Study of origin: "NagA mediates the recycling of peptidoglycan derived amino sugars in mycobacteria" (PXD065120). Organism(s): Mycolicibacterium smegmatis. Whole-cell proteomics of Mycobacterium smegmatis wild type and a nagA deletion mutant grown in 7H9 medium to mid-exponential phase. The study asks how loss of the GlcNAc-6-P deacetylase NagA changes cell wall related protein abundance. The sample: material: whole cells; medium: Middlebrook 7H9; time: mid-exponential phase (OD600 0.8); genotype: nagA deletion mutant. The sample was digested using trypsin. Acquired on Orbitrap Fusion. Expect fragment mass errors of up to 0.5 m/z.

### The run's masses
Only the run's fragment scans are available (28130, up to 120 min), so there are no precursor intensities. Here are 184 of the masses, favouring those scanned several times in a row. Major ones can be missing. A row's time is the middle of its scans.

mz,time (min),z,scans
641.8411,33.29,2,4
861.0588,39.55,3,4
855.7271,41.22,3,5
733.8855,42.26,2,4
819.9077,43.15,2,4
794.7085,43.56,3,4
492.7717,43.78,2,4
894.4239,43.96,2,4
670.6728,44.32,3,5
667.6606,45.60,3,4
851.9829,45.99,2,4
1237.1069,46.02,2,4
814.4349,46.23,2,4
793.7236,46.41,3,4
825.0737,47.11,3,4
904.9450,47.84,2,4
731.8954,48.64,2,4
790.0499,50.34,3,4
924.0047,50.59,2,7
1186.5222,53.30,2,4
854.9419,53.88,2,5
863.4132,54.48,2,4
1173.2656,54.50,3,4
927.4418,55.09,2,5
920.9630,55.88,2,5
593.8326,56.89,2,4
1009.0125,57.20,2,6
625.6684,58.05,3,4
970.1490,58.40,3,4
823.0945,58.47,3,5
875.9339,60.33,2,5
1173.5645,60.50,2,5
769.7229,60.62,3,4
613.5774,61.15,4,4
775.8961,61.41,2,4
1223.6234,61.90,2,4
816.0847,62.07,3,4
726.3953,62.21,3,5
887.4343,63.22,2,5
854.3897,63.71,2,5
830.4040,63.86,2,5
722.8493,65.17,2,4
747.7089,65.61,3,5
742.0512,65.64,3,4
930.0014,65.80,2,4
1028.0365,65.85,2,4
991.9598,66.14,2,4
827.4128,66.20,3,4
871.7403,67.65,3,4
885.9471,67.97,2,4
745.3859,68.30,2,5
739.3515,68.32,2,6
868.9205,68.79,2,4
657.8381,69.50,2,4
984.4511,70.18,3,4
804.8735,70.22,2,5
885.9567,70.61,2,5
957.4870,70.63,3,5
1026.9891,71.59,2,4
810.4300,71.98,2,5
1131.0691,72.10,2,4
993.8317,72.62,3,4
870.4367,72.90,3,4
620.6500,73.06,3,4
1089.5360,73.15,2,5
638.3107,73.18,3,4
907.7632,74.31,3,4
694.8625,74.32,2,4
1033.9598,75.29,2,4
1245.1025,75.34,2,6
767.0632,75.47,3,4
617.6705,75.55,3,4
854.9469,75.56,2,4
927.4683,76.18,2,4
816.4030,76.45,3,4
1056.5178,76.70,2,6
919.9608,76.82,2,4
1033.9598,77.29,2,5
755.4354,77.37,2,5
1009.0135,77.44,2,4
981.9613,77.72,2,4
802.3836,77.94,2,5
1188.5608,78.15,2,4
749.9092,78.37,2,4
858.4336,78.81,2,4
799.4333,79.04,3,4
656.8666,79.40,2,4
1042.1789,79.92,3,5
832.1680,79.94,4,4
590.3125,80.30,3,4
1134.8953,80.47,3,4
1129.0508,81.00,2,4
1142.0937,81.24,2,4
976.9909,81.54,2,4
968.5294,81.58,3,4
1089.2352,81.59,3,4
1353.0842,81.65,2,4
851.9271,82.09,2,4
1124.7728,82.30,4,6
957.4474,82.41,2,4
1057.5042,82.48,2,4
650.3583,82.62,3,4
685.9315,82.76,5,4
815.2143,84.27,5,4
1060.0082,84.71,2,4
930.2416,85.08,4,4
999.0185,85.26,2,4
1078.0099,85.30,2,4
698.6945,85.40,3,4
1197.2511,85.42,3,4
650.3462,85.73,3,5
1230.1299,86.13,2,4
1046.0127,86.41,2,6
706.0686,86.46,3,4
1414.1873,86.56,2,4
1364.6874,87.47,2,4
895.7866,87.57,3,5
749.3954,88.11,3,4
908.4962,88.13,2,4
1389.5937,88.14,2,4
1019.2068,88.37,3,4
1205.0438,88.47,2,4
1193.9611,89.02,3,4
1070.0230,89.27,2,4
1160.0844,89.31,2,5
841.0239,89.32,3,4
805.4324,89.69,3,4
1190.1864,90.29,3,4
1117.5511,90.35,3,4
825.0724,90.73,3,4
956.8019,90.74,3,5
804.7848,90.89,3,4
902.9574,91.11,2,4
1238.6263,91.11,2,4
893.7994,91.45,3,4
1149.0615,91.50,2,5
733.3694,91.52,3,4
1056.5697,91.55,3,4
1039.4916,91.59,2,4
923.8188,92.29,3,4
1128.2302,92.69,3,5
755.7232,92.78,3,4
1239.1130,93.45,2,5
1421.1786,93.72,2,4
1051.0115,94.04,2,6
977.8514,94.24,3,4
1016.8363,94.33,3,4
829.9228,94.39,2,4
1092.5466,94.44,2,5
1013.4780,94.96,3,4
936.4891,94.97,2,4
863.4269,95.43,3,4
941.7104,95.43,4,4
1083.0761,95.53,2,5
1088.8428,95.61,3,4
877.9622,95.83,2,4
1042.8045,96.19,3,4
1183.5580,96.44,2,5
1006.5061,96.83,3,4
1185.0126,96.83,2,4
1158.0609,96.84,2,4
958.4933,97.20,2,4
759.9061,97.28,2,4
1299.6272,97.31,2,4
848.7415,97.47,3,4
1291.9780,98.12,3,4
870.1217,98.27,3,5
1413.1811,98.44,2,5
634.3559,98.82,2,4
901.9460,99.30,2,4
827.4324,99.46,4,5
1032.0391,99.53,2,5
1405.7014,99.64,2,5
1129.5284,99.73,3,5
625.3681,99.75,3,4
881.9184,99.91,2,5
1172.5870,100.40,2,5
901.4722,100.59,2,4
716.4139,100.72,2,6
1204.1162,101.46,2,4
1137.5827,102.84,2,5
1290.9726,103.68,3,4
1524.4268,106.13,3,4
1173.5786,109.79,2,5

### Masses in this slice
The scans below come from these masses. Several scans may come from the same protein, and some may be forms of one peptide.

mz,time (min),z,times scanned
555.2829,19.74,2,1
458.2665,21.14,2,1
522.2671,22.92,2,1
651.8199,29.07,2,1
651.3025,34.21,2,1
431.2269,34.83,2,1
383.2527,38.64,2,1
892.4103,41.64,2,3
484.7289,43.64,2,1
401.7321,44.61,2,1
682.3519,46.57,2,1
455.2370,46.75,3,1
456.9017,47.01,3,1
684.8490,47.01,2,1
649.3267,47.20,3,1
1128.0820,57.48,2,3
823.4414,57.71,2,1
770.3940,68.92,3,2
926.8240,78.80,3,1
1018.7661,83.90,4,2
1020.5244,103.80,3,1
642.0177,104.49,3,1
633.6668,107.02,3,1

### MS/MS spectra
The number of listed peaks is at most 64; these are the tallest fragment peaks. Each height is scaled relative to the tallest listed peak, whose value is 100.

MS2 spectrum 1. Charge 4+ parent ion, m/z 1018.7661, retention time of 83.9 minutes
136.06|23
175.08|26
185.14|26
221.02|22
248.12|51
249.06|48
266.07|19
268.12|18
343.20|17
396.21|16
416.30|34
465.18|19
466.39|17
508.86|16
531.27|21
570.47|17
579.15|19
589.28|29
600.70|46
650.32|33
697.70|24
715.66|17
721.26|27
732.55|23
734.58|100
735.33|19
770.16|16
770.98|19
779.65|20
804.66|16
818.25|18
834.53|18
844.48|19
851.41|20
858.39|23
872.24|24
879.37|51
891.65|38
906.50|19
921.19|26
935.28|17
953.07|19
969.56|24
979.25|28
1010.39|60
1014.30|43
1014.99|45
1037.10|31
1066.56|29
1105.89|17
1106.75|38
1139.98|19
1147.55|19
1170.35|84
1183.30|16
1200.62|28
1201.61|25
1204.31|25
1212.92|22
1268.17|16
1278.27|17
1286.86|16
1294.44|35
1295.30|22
Fragment matches: 734.58 is y14++; 1170.35 is y22++; 879.37 is y8+; 248.12 is b2-H2O+; 600.70 is y11++; 1014.30 is p-H2O++++; 416.30 is y4+; 650.32 is b6-NH3+ or y6-H2O+; 1200.62 is y11+; 721.26 is b7-NH3+; 175.08 is y1+; 1201.61 is y11+ 13C; 136.06 is immonium Y; 531.27 is y5+; 851.41 is b8+; 1147.55 is b11-NH3+; 465.18 is b4-NH3+; 579.15 is b5-NH3+; 266.07 is b2+; 508.86 is y9++
Proposed peptides: {"QHSENAALIAEFLDGHPAVQTVLYPGLPSHPNHDVAAR": "90%"}
Protein: Cystathionine gamma-synthase (metB, I7GDT7)

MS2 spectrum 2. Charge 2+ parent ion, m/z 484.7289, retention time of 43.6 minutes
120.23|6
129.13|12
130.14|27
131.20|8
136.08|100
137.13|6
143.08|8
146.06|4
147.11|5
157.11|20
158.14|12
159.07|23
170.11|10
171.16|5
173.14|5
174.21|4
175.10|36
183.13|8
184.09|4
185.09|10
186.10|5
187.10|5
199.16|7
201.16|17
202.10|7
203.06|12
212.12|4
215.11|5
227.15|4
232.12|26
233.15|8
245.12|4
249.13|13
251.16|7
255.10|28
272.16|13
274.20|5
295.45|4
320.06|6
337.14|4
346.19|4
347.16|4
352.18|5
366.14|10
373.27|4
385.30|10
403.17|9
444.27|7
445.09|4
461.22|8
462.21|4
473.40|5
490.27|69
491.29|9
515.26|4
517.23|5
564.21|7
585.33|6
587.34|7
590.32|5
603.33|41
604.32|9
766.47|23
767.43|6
Fragment matches: 136.08 is immonium Y; 490.27 is y4+; 603.33 is y5+; 175.10 is y1+ or a2+; 255.10 is y2-NH3+; 766.47 is y6+; 157.11 is y1-H2O+; 272.16 is y2+; 203.06 is b2+; 366.14 is b3+; 185.09 is b2-H2O+; 385.30 is y3-H2O+; 491.29 is y4+ 13C; 604.32 is y5+ 13C; 403.17 is y3+; 461.22 is b4-H2O+; 585.33 is y5-H2O+; 767.43 is y6+ 13C
Proposed peptides: {"SDYLSMPR": "99%"}
Protein: Uncharacterized protein (MSMEI_1229, I7F7Z3)

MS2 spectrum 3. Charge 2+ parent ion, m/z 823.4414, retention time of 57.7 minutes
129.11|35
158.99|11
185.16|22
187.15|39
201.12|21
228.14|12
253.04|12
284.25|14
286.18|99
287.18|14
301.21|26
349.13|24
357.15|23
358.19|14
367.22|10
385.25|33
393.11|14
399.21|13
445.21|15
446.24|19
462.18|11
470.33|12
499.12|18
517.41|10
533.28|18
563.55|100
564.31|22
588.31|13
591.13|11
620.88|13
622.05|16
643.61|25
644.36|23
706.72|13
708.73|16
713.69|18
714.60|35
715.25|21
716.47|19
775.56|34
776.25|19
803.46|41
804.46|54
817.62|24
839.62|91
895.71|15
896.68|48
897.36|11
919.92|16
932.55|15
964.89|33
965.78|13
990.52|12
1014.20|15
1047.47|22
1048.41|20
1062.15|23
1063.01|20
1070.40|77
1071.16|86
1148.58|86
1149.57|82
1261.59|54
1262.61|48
Fragment matches: 286.18 is b3+; 1148.58 is y11+; 1261.59 is y12+; 1262.61 is y12+ 13C; 803.46 is y8+; 187.15 is a2+; 714.60 is b7+; 385.25 is b4+; 357.15 is y3-H2O+ or a4+; 1047.47 is y10+; 446.24 is y4+; 932.55 is y9+; 588.31 is y6+; 470.33 is a5+; 367.22 is b4-H2O+; 517.41 is y5+
Proposed peptides: {"TLAVITDESQAAATVR": "99%"}
Protein: Acetyl-CoA acetyltransferase (MSMEI_3524, I7G375)

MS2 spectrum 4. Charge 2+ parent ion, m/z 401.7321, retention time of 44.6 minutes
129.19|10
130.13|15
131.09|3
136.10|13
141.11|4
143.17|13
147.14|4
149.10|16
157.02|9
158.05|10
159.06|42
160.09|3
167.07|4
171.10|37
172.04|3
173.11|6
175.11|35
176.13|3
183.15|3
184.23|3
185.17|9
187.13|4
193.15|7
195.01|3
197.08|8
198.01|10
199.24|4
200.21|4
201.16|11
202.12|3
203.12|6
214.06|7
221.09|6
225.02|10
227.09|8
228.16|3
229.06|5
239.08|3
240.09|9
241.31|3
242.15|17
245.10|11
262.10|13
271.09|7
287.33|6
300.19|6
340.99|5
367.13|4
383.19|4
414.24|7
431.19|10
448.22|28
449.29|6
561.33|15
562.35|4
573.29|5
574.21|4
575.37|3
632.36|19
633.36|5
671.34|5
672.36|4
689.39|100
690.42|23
Fragment matches: 689.39 is y6+; 159.06 is immonium W; 171.10 is b2+; 175.11 is y1+; 448.22 is y3+; 690.42 is y6+ 13C; 632.36 is y5+; 242.15 is b3+; 561.33 is y4+; 143.17 is a2+; 262.10 is y2+; 245.10 is y2-NH3+; 431.19 is y3-NH3+; 158.05 is y1-NH3+; 157.02 is y1-H2O+; 214.06 is a3+; 449.29 is y3+ 13C; 633.36 is y5+ 13C; 671.34 is y6-H2O+; 562.35 is y4+ 13C
Proposed peptides: {"IGALWSR": "99%"}
Protein: Acetyl-CoA acetyltransferase (MSMEI_3524, I7G375)

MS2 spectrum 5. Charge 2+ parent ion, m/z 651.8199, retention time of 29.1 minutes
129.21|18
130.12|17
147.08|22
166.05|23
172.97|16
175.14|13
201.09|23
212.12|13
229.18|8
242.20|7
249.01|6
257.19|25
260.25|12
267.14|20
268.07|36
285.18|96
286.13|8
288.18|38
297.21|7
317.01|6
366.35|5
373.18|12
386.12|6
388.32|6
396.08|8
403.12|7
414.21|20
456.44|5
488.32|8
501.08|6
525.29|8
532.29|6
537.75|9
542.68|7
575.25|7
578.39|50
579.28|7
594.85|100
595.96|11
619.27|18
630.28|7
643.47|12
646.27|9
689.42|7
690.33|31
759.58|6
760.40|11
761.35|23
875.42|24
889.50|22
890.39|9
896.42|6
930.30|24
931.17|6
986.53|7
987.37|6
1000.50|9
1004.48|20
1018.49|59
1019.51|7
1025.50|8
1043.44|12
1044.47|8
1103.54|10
Fragment matches: 285.18 is b2+; 1018.49 is y9+; 578.39 is y10++; 288.18 is y5++; 257.19 is a2+; 930.30 is b8+; 147.08 is y1+; 889.50 is y8+; 267.14 is b2-H2O+; 414.21 is b3+; 129.21 is y1-H2O+; 260.25 is y2+; 373.18 is y3+; 1043.44 is b9+; 760.40 is y7+; 890.39 is y8+ 13C; 1000.50 is y9-H2O+; 396.08 is b3-H2O+; 488.32 is y4+; 1025.50 is b9-H2O+; 525.29 is b4-H2O+; 1044.47 is b9+ 13C; 1019.51 is y9+ 13C; 242.20 is y2-H2O+; 575.25 is y5+; 689.42 is y6+; 386.12 is a3+; 931.17 is b8+ 13C
Proposed peptides: {"FHEEANSDLIK": "99%"}
Protein: Uncharacterized protein (MSMEI_1229, I7F7Z3)

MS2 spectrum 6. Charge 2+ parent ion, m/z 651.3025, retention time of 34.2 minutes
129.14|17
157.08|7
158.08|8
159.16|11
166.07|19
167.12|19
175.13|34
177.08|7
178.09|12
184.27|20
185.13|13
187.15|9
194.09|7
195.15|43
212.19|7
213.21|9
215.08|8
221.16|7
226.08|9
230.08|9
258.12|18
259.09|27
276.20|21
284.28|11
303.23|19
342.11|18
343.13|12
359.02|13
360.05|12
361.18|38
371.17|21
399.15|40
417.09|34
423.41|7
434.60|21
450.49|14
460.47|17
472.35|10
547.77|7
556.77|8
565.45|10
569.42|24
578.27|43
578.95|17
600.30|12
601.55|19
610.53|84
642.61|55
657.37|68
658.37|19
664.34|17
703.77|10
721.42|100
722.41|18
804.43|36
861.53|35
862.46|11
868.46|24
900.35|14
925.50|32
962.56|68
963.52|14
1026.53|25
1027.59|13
Fragment matches: 721.42 is y7+; 642.61 is p-H2O++; 361.18 is y3+; 417.09 is b4-NH3+; 175.13 is y1+; 925.50 is y9+; 259.09 is b2-NH3+; 1026.53 is y10+; 868.46 is y8+; 276.20 is b2+; 258.12 is b2-H2O+; 722.41 is y7+ 13C; 460.47 is y4+; 664.34 is y6+; 1027.59 is y10+ 13C; 158.08 is y1-NH3+; 157.08 is y1-H2O+
Proposed peptides: {"QM[+15.9949]TGFGGM[+15.9949]VSVR": "99%"}
Protein: Cystathionine gamma-synthase (metB, I7GDT7)

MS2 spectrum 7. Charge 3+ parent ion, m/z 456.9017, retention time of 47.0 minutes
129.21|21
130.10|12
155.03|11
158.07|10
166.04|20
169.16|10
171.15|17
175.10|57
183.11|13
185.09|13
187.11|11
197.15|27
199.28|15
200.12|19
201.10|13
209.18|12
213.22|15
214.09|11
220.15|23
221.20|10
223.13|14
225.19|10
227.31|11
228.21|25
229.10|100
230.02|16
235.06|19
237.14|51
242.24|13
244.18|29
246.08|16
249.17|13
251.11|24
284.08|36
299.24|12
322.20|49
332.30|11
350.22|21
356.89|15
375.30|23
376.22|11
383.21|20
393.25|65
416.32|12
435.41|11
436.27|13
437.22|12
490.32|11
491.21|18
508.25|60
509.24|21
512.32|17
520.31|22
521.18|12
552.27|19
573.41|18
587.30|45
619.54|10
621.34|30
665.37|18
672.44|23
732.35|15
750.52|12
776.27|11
Fragment matches: 229.10 is y2-NH3+; 393.25 is y3+; 508.25 is y4+; 175.10 is y1+; 237.14 is b2+; 621.34 is y5+; 520.31 is b5+; 509.24 is y4+ 13C; 491.21 is y4-NH3+; 246.08 is y2+; 209.18 is a2+; 158.07 is y1-NH3+
Proposed peptides: {"VHPGEVELDFAR": "99%"}
Protein: DUF3109 family protein (MSMEG_0938, A0QR03)

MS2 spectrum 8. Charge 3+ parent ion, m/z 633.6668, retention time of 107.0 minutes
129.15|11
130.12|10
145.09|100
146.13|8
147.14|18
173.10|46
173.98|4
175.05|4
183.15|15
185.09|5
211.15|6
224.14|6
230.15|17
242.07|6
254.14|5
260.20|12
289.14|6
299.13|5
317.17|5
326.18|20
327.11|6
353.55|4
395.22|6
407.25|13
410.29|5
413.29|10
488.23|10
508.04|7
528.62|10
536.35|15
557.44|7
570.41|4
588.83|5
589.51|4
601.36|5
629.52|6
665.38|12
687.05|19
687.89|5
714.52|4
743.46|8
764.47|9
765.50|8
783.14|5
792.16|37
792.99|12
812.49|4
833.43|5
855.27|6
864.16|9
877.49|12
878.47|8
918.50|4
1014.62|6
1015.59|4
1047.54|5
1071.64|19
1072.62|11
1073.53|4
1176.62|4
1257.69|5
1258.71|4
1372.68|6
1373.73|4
Fragment matches: 145.09 is a2+; 173.10 is b2+; 792.16 is y14++; 1071.64 is y9+; 687.05 is y12++; 147.14 is y1+; 230.15 is b3+; 536.35 is y4+; 407.25 is y3+; 665.38 is y5+; 877.49 is y7+; 260.20 is y2+; 129.15 is y1-H2O+; 1072.62 is y9+ 13C; 528.62 is y14+++; 764.47 is y6+; 864.16 is y16++; 743.46 is y13++; 878.47 is y7+ 13C; 1014.62 is y8+; 629.52 is y11++; 289.14 is a4+; 1372.68 is y12+; 299.13 is b4-H2O+; 1257.69 is y11+; 317.17 is b4+; 1373.73 is y12+ 13C; 1258.71 is y11+ 13C; 1015.59 is y8+ 13C
Proposed peptides: {"TAGSPLDSVGHLVEEFLK": "99%"}
Protein: Uncharacterized protein (MSMEI_1229, I7F7Z3)

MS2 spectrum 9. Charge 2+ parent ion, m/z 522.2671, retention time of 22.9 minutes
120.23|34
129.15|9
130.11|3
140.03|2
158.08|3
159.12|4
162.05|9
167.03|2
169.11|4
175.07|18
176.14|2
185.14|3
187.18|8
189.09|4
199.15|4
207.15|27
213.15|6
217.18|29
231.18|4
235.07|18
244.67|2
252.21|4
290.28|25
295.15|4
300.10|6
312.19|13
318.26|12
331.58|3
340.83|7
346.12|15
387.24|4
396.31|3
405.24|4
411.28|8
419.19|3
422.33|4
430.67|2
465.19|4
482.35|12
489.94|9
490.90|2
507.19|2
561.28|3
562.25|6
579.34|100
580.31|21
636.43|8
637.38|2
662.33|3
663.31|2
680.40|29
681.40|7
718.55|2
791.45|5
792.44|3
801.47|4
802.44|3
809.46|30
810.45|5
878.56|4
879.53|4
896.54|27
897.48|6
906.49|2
Fragment matches: 579.34 is y5+; 809.46 is y7+; 217.18 is b2-H2O+; 680.40 is y6+; 207.15 is a2+; 896.54 is y8+; 290.28 is y5++; 580.31 is y5+ 13C; 235.07 is b2+; 175.07 is y1+; 346.12 is b3-H2O+; 312.19 is y2+; 482.35 is y4+; 411.28 is y3+; 340.83 is y6++; 681.40 is y6+ 13C; 562.25 is b5+; 897.48 is y8+ 13C; 810.45 is y7+ 13C; 791.45 is y7-H2O+; 465.19 is b4+; 295.15 is y2-NH3+; 405.24 is y7++; 662.33 is y6-H2O+; 158.08 is y1-NH3+
Proposed peptides: {"FSETPAVHR": "99%"}
Protein: Base excision DNA repair protein, HhH-GPD family protein (MSMEG_5156, A0R2L4)

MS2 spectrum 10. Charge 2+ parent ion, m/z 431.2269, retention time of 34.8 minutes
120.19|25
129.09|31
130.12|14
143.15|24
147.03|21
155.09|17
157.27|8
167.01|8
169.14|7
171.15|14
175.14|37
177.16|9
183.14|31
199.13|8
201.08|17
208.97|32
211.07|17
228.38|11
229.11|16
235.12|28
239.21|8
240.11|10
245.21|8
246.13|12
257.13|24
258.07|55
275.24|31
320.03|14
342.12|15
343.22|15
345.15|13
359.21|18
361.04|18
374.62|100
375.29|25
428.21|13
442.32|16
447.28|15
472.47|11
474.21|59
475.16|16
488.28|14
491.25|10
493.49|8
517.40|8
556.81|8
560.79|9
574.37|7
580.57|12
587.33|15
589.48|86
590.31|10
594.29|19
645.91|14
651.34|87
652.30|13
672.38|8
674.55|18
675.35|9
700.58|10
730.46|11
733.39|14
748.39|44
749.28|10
Fragment matches: 374.62 is y7++; 651.34 is y6+; 748.39 is y7+; 183.14 is a2+; 129.09 is y1-H2O+; 275.24 is y2+; 120.19 is immonium F; 257.13 is y2-H2O+; 147.03 is y1+; 594.29 is y5+; 211.07 is b2+; 587.33 is b6+; 447.28 is y4+; 652.30 is y6+ 13C; 240.11 is a3+; 749.28 is y7+ 13C
Proposed peptides: {"LPGFGDQK": "99%"}
Protein: Base excision DNA repair protein, HhH-GPD family protein (MSMEG_5156, A0R2L4)

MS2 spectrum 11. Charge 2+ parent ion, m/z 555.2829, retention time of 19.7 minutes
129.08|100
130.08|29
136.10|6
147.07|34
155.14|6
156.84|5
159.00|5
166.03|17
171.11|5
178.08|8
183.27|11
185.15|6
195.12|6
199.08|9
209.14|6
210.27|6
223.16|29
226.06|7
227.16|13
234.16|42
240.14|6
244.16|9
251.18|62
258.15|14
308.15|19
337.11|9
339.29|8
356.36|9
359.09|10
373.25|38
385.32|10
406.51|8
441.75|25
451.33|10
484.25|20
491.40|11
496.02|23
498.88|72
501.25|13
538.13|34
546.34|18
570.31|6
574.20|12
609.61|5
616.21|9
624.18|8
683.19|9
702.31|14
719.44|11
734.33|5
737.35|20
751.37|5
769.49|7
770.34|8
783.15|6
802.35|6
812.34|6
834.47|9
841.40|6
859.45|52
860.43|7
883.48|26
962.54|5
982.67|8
Fragment matches: 129.08 is y1-H2O+; 498.88 is y9++; 251.18 is b2+; 859.45 is y8+; 373.25 is y3+; 147.07 is y1+; 223.16 is a2+; 737.35 is b7+; 484.25 is y4-NH3+; 308.15 is b3+; 546.34 is p-H2O++; 258.15 is y2-H2O+; 501.25 is y4+; 719.44 is b7-H2O+; 834.47 is b8+; 616.21 is y5+; 860.43 is y8+ 13C; 841.40 is y8-H2O+; 802.35 is y7+
Proposed peptides: {"LHGSVDQPEK": "99%"}
Protein: Uncharacterized protein (MSMEI_1229, I7F7Z3)

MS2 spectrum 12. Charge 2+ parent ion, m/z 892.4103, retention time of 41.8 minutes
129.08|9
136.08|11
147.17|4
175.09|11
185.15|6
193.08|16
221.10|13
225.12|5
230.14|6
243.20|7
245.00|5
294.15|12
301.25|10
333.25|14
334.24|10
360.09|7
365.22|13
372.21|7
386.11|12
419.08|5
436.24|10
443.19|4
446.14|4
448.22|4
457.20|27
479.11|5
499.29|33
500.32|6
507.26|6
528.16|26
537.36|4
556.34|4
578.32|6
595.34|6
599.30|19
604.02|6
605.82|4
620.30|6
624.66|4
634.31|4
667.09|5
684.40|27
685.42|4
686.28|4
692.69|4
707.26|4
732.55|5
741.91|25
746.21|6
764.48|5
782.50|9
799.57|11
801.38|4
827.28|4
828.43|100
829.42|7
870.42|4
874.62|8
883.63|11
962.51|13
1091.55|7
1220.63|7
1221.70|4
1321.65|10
Fragment matches: 499.29 is y4+; 684.40 is y6+; 193.08 is a2+; 962.51 is y8+; 221.10 is b2+; 175.09 is y1+; 136.08 is immonium Y; 883.63 is p-H2O++; 799.57 is y7+; 1321.65 is y11+; 782.50 is y13++ or y7-NH3+; 1091.55 is y9+; 604.02 is y10++; 500.32 is y4+ 13C; 578.32 is b5+; 685.42 is y6+ 13C
Proposed peptides: {"GYLEDDEYDGKPNLR": "99%"}
Protein: DUF3109 family protein (MSMEG_0938, A0QR03)

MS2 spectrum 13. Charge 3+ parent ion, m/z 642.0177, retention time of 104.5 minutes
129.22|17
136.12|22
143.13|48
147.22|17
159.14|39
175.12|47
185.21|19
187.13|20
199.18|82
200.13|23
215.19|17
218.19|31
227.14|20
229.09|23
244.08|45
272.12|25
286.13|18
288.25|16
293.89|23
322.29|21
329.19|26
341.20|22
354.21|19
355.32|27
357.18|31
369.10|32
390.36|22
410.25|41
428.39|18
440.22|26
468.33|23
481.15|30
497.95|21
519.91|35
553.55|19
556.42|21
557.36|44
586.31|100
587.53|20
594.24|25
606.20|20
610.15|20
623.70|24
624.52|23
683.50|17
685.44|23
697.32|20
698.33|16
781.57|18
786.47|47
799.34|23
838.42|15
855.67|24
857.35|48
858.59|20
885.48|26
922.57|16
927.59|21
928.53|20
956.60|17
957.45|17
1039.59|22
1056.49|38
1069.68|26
Fragment matches: 586.31 is y6+; 857.35 is y9+; 786.47 is y8+; 244.08 is b3+; 410.25 is b5-H2O+; 159.14 is a2+; 357.18 is b4+; 218.19 is y2+; 329.19 is a4+; 1069.68 is y11+; 293.89 is y6++; 390.36 is y4+; 187.13 is b2+; 697.32 is y7-H2O+; 428.39 is b10++; 683.50 is b8+; 956.60 is y10+; 147.22 is y1+
Proposed peptides: {"GEGLAAIATALVAAEPVGDAK": "99%"}
Protein: 2-C-methyl-D-erythritol 2,4-cyclodiphosphate synthase (ispF, A0R559)

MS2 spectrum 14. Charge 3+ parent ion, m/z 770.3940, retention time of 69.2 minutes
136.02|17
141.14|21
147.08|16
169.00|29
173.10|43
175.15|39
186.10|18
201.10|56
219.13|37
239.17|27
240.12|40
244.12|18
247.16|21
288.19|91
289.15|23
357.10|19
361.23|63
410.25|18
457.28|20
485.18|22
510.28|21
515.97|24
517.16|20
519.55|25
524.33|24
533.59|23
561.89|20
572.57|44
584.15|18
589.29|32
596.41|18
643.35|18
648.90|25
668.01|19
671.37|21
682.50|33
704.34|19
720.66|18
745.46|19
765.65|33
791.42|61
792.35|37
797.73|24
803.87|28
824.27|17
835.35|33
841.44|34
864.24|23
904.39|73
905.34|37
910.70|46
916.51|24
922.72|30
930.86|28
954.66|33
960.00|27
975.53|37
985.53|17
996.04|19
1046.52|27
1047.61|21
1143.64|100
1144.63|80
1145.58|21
Fragment matches: 1143.64 is y11+; 1144.63 is y11+ 13C; 904.39 is y8+; 361.23 is y3+; 791.42 is y7+; 572.57 is y11++; 175.15 is y1+; 975.53 is y9+; 905.34 is y8+ 13C; 219.13 is a2+; 792.35 is y7+ 13C; 841.44 is b7+; 589.29 is y5+; 803.87 is b15++; 1046.52 is y10+; 485.18 is b4+; 247.16 is b2+; 671.37 is b5+; 1047.61 is y10+ 13C; 457.28 is a4+; 668.01 is b12++; 704.34 is y6+; 584.15 is b10++; 643.35 is a5+
Proposed peptides: {"VFTHWGISHTPAALSDLDSVR": "99%"}
Protein: Cystathionine gamma-synthase (metB, I7GDT7)

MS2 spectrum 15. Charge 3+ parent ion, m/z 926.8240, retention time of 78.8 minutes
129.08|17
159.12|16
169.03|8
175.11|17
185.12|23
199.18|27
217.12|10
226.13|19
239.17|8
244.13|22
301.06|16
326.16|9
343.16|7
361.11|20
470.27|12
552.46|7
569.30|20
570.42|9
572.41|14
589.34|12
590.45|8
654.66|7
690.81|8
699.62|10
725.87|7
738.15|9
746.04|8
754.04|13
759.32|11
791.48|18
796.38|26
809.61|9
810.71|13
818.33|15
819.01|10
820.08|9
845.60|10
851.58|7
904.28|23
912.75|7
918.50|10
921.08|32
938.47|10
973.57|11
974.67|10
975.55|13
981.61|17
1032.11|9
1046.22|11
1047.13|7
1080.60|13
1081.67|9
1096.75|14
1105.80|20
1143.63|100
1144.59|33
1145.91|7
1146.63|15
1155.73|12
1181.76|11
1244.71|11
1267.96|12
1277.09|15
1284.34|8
Compared with scan 14, the neutral mass is about 469.29 Da heavier. Recurring here: that scan's y1+, y3+, y5+, y9+ and y11+. Shifted by that mass, divided by the ion's charge: that scan's b10++ to 818.33 (b14++ here).
Fragment matches: 1143.63 is y11+; 1144.59 is y11+ 13C; 921.08 is p-H2O+++; 199.18 is a2+; 904.28 is y8+ or y17-H2O++; 361.11 is y3+; 569.30 is b5+; 1105.80 is y20++; 791.48 is y7+ or y15++; 175.11 is y1+; 981.61 is y18++; 159.12 is immonium W; 1277.09 is y23++; 818.33 is b14++; 975.55 is y9+; 589.34 is y5+; 470.27 is b4+; 1244.71 is y12+; 938.47 is b17++; 699.62 is b12++; 570.42 is b5+ 13C; 1032.11 is y19++; 809.61 is b14-H2O++; 654.66 is y18+++; 725.87 is y14-H2O++; 851.58 is y23+++; 343.16 is y3-H2O+; 912.75 is y17++; 552.46 is b5-NH3+
Proposed peptides: {"LIDKVFTHWGISHTPAALSDLDSVR": "99%"}
Protein: Cystathionine gamma-synthase (metB, I7GDT7)

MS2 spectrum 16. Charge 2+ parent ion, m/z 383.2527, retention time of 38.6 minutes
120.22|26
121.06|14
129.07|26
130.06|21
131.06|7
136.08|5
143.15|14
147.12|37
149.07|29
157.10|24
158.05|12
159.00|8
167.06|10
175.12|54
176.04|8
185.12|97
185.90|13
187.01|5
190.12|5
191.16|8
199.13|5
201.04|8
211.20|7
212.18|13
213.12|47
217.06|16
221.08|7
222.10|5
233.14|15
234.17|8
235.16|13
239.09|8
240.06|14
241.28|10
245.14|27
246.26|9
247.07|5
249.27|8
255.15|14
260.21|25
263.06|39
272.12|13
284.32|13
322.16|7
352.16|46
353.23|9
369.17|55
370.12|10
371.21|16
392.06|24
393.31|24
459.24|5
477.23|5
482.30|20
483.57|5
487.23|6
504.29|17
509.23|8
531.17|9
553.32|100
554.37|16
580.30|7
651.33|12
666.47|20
Fragment matches: 553.32 is y5+; 185.12 is a2+; 369.17 is y3+; 175.12 is y1+; 213.12 is b2+; 352.16 is y3-NH3+; 157.10 is y1-H2O+; 482.30 is y4+; 666.47 is y6+; 554.37 is y5+ 13C; 255.15 is y2-NH3+; 272.12 is y2+; 284.32 is b3+; 370.12 is y3+ 13C; 353.23 is y3-NH3+ 13C
Proposed peptides: {"VLALPPR": "99%"}
Protein: Uncharacterized protein (MSMEI_1229, I7F7Z3)

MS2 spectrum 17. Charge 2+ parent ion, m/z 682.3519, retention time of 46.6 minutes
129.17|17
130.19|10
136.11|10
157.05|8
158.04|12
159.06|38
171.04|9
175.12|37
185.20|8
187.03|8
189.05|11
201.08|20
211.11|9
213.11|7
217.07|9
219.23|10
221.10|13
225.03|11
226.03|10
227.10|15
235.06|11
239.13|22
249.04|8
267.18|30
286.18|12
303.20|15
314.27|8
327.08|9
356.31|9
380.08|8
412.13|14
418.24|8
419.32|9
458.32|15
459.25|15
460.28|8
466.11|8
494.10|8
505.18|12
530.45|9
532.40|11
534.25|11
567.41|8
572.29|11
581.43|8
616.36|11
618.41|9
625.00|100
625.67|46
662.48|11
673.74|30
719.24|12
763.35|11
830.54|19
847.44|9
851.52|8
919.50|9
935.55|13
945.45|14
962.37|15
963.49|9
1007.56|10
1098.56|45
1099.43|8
Fragment matches: 625.00 is y10++; 175.12 is y1+; 830.54 is y7+; 945.45 is y8+; 286.18 is y2-H2O+; 158.04 is y1-NH3+; 534.25 is b4+; 235.06 is a2+; 662.48 is b5+; 419.32 is b3+; 530.45 is y4+; 157.05 is y1-H2O+
Proposed peptides: {"DFRDQATLIER": "99%"}
Protein: Uncharacterized protein (MSMEI_1229, I7F7Z3)

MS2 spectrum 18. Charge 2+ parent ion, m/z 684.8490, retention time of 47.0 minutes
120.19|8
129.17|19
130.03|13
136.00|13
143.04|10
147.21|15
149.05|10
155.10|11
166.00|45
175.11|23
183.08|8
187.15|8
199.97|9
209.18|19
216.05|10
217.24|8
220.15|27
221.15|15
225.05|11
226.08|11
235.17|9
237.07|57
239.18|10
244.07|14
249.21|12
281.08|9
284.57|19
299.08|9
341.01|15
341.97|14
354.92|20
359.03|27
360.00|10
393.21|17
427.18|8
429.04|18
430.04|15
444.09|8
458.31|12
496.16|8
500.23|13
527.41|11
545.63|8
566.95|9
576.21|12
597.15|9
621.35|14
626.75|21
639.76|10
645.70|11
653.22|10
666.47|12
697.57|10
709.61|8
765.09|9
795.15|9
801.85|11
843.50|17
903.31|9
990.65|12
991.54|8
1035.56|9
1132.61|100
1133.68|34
The same neutral mass as scan 7, in a different charge state and at about the same time. Shared peaks include scan 7's b2+, y1+, y3+ and y5+.
Fragment matches: 1132.61 is y10+; 237.07 is b2+; 1133.68 is y10+ 13C; 175.11 is y1+; 209.18 is a2+; 843.50 is b8-H2O+; 393.21 is y3+; 621.35 is y5+; 1035.56 is y9+; 566.95 is y10++; 120.19 is immonium F
Proposed peptides: {"VHPGEVELDFAR": "90%"}
Protein: DUF3109 family protein (MSMEG_0938, A0QR03)

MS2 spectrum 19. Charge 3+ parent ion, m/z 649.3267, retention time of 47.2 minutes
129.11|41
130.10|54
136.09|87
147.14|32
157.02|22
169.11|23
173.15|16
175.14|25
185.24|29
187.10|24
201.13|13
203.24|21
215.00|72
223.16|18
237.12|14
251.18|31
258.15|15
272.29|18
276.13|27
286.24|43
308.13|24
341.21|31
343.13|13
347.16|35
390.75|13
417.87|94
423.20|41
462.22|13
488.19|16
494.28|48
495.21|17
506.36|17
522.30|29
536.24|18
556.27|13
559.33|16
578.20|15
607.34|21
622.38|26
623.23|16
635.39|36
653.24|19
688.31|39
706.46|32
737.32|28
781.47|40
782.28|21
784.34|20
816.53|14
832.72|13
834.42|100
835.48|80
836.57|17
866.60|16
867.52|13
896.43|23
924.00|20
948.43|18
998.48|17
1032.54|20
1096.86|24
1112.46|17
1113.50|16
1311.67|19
Fragment matches: 834.42 is y7+; 417.87 is y7++; 136.09 is immonium Y; 215.00 is b2+; 130.10 is y1-NH3+; 494.28 is y4+; 286.24 is b3+; 129.11 is y1-H2O+; 781.47 is y13++; 688.31 is b7-H2O+; 635.39 is b6+; 347.16 is y3+; 147.14 is y1+; 706.46 is b7+; 522.30 is b5+; 737.32 is y6+; 276.13 is y2+; 622.38 is y5+; 187.10 is a2+; 607.34 is a6+; 924.00 is y16++; 1311.67 is y11+; 948.43 is y8+; 495.21 is y4+ 13C; 1112.46 is b10+; 998.48 is b9+; 866.60 is y15++; 578.20 is y15+++; 258.15 is a3+ or y2-H2O+; 816.53 is y7-H2O+; 556.27 is y9++
Proposed peptides: {"VDAVHIAEYNPDKFAEK": "99%"}
Protein: Base excision DNA repair protein, HhH-GPD family protein (MSMEG_5156, A0R2L4)

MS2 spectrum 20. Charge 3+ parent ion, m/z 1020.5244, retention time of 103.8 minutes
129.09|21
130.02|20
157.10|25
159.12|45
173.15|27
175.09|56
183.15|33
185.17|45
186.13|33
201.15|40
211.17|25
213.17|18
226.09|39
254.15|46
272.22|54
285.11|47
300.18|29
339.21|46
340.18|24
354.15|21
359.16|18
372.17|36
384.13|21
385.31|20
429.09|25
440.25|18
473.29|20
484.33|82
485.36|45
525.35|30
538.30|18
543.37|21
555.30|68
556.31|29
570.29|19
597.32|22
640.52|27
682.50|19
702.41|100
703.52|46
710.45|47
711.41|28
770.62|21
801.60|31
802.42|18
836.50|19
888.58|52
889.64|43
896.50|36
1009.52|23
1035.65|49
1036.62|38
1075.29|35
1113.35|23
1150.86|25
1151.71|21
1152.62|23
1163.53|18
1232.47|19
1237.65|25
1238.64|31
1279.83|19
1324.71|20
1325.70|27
Fragment matches: 702.41 is y6+; 484.33 is y4+; 555.30 is y5+; 175.09 is y1+; 888.58 is y8+; 1035.65 is y9+; 710.45 is b6+; 703.52 is y6+ 13C; 159.12 is immonium W; 1036.62 is y9+ 13C; 896.50 is b7+; 372.17 is b3+; 801.60 is y7+; 556.31 is y5+ 13C; 711.41 is b6+ 13C; 640.52 is b11++; 1237.65 is y11+; 157.10 is y1-H2O+; 1152.62 is a10+; 1009.52 is b8+; 597.32 is b5+; 354.15 is b3-H2O+; 1324.71 is y12+; 1279.83 is b24-H2O++ or b11+; 1232.47 is y23++; 1163.53 is b10-NH3+; 538.30 is y5-NH3+; 802.42 is y7+ 13C
Proposed peptides: {"KNEPQIWLGNVGQVGDSSDFSVFAPIVR": "99%"}
Protein: Uncharacterized protein (MSMEI_1229, I7F7Z3)

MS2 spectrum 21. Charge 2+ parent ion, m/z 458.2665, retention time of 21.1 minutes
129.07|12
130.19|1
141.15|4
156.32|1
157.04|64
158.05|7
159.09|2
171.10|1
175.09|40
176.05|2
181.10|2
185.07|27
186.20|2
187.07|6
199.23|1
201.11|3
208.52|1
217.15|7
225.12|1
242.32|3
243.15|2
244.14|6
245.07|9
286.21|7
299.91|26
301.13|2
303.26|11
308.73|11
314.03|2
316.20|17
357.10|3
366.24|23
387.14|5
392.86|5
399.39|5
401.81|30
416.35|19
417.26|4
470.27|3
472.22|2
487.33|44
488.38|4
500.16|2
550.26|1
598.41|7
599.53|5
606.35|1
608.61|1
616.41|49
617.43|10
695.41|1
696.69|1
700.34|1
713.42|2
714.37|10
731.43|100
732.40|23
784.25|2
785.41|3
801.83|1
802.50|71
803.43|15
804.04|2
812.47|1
Fragment matches: 731.43 is y6+; 802.50 is y7+; 157.04 is a2+ or y1-H2O+; 616.41 is y5+; 487.33 is y4+; 175.09 is y1+; 401.81 is y7++; 185.07 is b2+; 299.91 is y5-H2O++; 366.24 is y6++; 732.40 is y6+ 13C; 416.35 is y3+; 803.43 is y7+ 13C; 308.73 is y5++; 303.26 is y2+; 714.37 is y6-NH3+; 617.43 is y5+ 13C; 286.21 is y2-NH3+; 598.41 is y5-H2O+; 244.14 is y4++; 399.39 is y3-NH3+; 488.38 is y4+ 13C; 417.26 is y3+ 13C; 470.27 is y4-NH3+; 785.41 is y7-NH3+
Proposed peptides: {"LADEAIKR": "99%"}
Protein: Uncharacterized protein (MSMEI_1229, I7F7Z3)

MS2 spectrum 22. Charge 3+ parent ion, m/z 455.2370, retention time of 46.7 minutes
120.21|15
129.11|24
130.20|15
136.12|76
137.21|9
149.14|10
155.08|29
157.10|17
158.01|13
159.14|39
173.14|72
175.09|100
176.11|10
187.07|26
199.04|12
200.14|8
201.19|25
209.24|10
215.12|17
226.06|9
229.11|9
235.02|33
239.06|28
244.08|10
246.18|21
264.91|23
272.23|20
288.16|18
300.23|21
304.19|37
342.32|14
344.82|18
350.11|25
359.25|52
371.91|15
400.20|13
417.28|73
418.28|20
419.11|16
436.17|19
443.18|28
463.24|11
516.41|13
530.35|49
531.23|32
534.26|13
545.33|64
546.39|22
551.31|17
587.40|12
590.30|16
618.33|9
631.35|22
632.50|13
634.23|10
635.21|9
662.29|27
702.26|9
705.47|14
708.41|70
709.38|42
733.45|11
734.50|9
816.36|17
The same neutral mass as scan 17, at another charge and at about the same time. Recurring here: scan 17's b4+, b5+, y1+ and y4+.
Fragment matches: 175.09 is y1+; 417.28 is y3+; 530.35 is y4+; 304.19 is y2+; 235.02 is a2+; 662.29 is b5+; 631.35 is y5+; 418.28 is y3+ 13C; 157.10 is y1-H2O+; 551.31 is y9++; 816.36 is b7-H2O+; 120.21 is immonium F; 400.20 is y3-NH3+; 534.26 is b4+; 209.24 is y3++
Proposed peptides: {"DFRDQATLIER": "99%"}
Protein: Uncharacterized protein (MSMEI_1229, I7F7Z3)

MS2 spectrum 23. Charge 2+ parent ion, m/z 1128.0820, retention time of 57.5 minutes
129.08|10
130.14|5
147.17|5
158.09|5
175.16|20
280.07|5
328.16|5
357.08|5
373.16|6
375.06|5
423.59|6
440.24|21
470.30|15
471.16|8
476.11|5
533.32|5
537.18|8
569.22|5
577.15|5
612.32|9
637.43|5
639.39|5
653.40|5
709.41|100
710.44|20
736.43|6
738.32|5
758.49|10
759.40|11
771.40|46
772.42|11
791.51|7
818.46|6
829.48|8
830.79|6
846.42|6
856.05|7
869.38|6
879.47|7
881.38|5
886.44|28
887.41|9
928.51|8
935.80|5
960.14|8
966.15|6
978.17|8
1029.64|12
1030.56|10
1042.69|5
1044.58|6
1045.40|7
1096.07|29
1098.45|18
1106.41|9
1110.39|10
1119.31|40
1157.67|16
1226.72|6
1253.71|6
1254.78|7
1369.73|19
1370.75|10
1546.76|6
Fragment matches: 709.41 is b7+; 771.40 is y7+; 1119.31 is p-H2O++; 886.44 is y8+; 440.24 is b4+; 175.16 is y1+; 710.44 is b7+ 13C; 1369.73 is b13+; 1098.45 is y10+; 1157.67 is b11+; 772.42 is y7+ 13C; 1370.75 is b13+ 13C; 887.41 is y8+ 13C; 829.48 is b8-NH3+; 537.18 is y5+; 928.51 is b9-NH3+; 1254.78 is b12+; 1044.58 is b10+; 1226.72 is a12+; 846.42 is b8+; 818.46 is a8+; 1546.76 is y14+; 869.38 is y8-NH3+; 158.09 is y1-NH3+
Proposed peptides: {"AVLRPGDHVVIPDDAYGGTFR": "99%"}
Protein: Cystathionine gamma-synthase (metB, I7GDT7)

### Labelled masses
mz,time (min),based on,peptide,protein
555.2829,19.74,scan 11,LHGSVDQPEK,Uncharacterized protein (I7F7Z3)
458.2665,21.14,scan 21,LADEAIKR,Uncharacterized protein (I7F7Z3)
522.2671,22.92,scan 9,FSETPAVHR,"Base excision DNA repair protein, HhH-GPD family protein (A0R2L4)"
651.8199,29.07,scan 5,FHEEANSDLIK,Uncharacterized protein (I7F7Z3)
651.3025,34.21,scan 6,QM[+15.9949]TGFGGM[+15.9949]VSVR,metB
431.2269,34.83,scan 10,LPGFGDQK,"Base excision DNA repair protein, HhH-GPD family protein (A0R2L4)"
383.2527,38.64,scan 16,VLALPPR,Uncharacterized protein (I7F7Z3)
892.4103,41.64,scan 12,GYLEDDEYDGKPNLR,DUF3109 family protein (A0QR03)
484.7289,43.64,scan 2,SDYLSMPR,Uncharacterized protein (I7F7Z3)
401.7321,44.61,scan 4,IGALWSR,Acetyl-CoA acetyltransferase (I7G375)
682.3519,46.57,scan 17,DFRDQATLIER,Uncharacterized protein (I7F7Z3)
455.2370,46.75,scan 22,DFRDQATLIER,Uncharacterized protein (I7F7Z3)
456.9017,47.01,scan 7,VHPGEVELDFAR,DUF3109 family protein (A0QR03)
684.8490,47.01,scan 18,VHPGEVELDFAR,DUF3109 family protein (A0QR03)
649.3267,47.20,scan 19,VDAVHIAEYNPDKFAEK,"Base excision DNA repair protein, HhH-GPD family protein (A0R2L4)"
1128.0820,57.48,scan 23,AVLRPGDHVVIPDDAYGGTFR,metB
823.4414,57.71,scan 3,TLAVITDESQAAATVR,Acetyl-CoA acetyltransferase (I7G375)
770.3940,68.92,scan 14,VFTHWGISHTPAALSDLDSVR,metB
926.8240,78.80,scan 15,LIDKVFTHWGISHTPAALSDLDSVR,metB
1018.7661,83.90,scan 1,QHSENAALIAEFLDGHPAVQTVLYPGLPSHPNHDVAAR,metB
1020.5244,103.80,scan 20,KNEPQIWLGNVGQVGDSSDFSVFAPIVR,Uncharacterized protein (I7F7Z3)
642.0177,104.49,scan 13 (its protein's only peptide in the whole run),GEGLAAIATALVAAEPVGDAK,ispF (rests on one peptide)
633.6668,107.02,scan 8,TAGSPLDSVGHLVEEFLK,Uncharacterized protein (I7F7Z3)

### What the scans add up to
- Scans 1, 6, 14, 15 and 23: 5 peptides of Cystathionine gamma-synthase (metB, I7GDT7). These scans cover residues 92-137 and 260-309 of its 384 residues.
- Scans 2, 5, 8, 11, 16, 17, 20, 21 and 22: 8 peptides of Uncharacterized protein (MSMEI_1229, I7F7Z3). These scans cover residues 54-88, 183-193, 198-205, 249-259, 335-344, 350-357 and 491-508 of its 512 residues.
- Scans 3 and 4: 2 peptides of Acetyl-CoA acetyltransferase (MSMEI_3524, I7G375). These scans cover residues 187-193 and 456-471 of its 490 residues.
- Scans 7, 12 and 18: 2 peptides of DUF3109 family protein (MSMEG_0938, A0QR03). These scans cover residues 4-15 and 101-115 of its 266 residues.
- Scans 9, 10 and 19: 3 peptides of Base excision DNA repair protein, HhH-GPD family protein (MSMEG_5156, A0R2L4). These scans cover residues 52-77 and 122-129 of its 193 residues.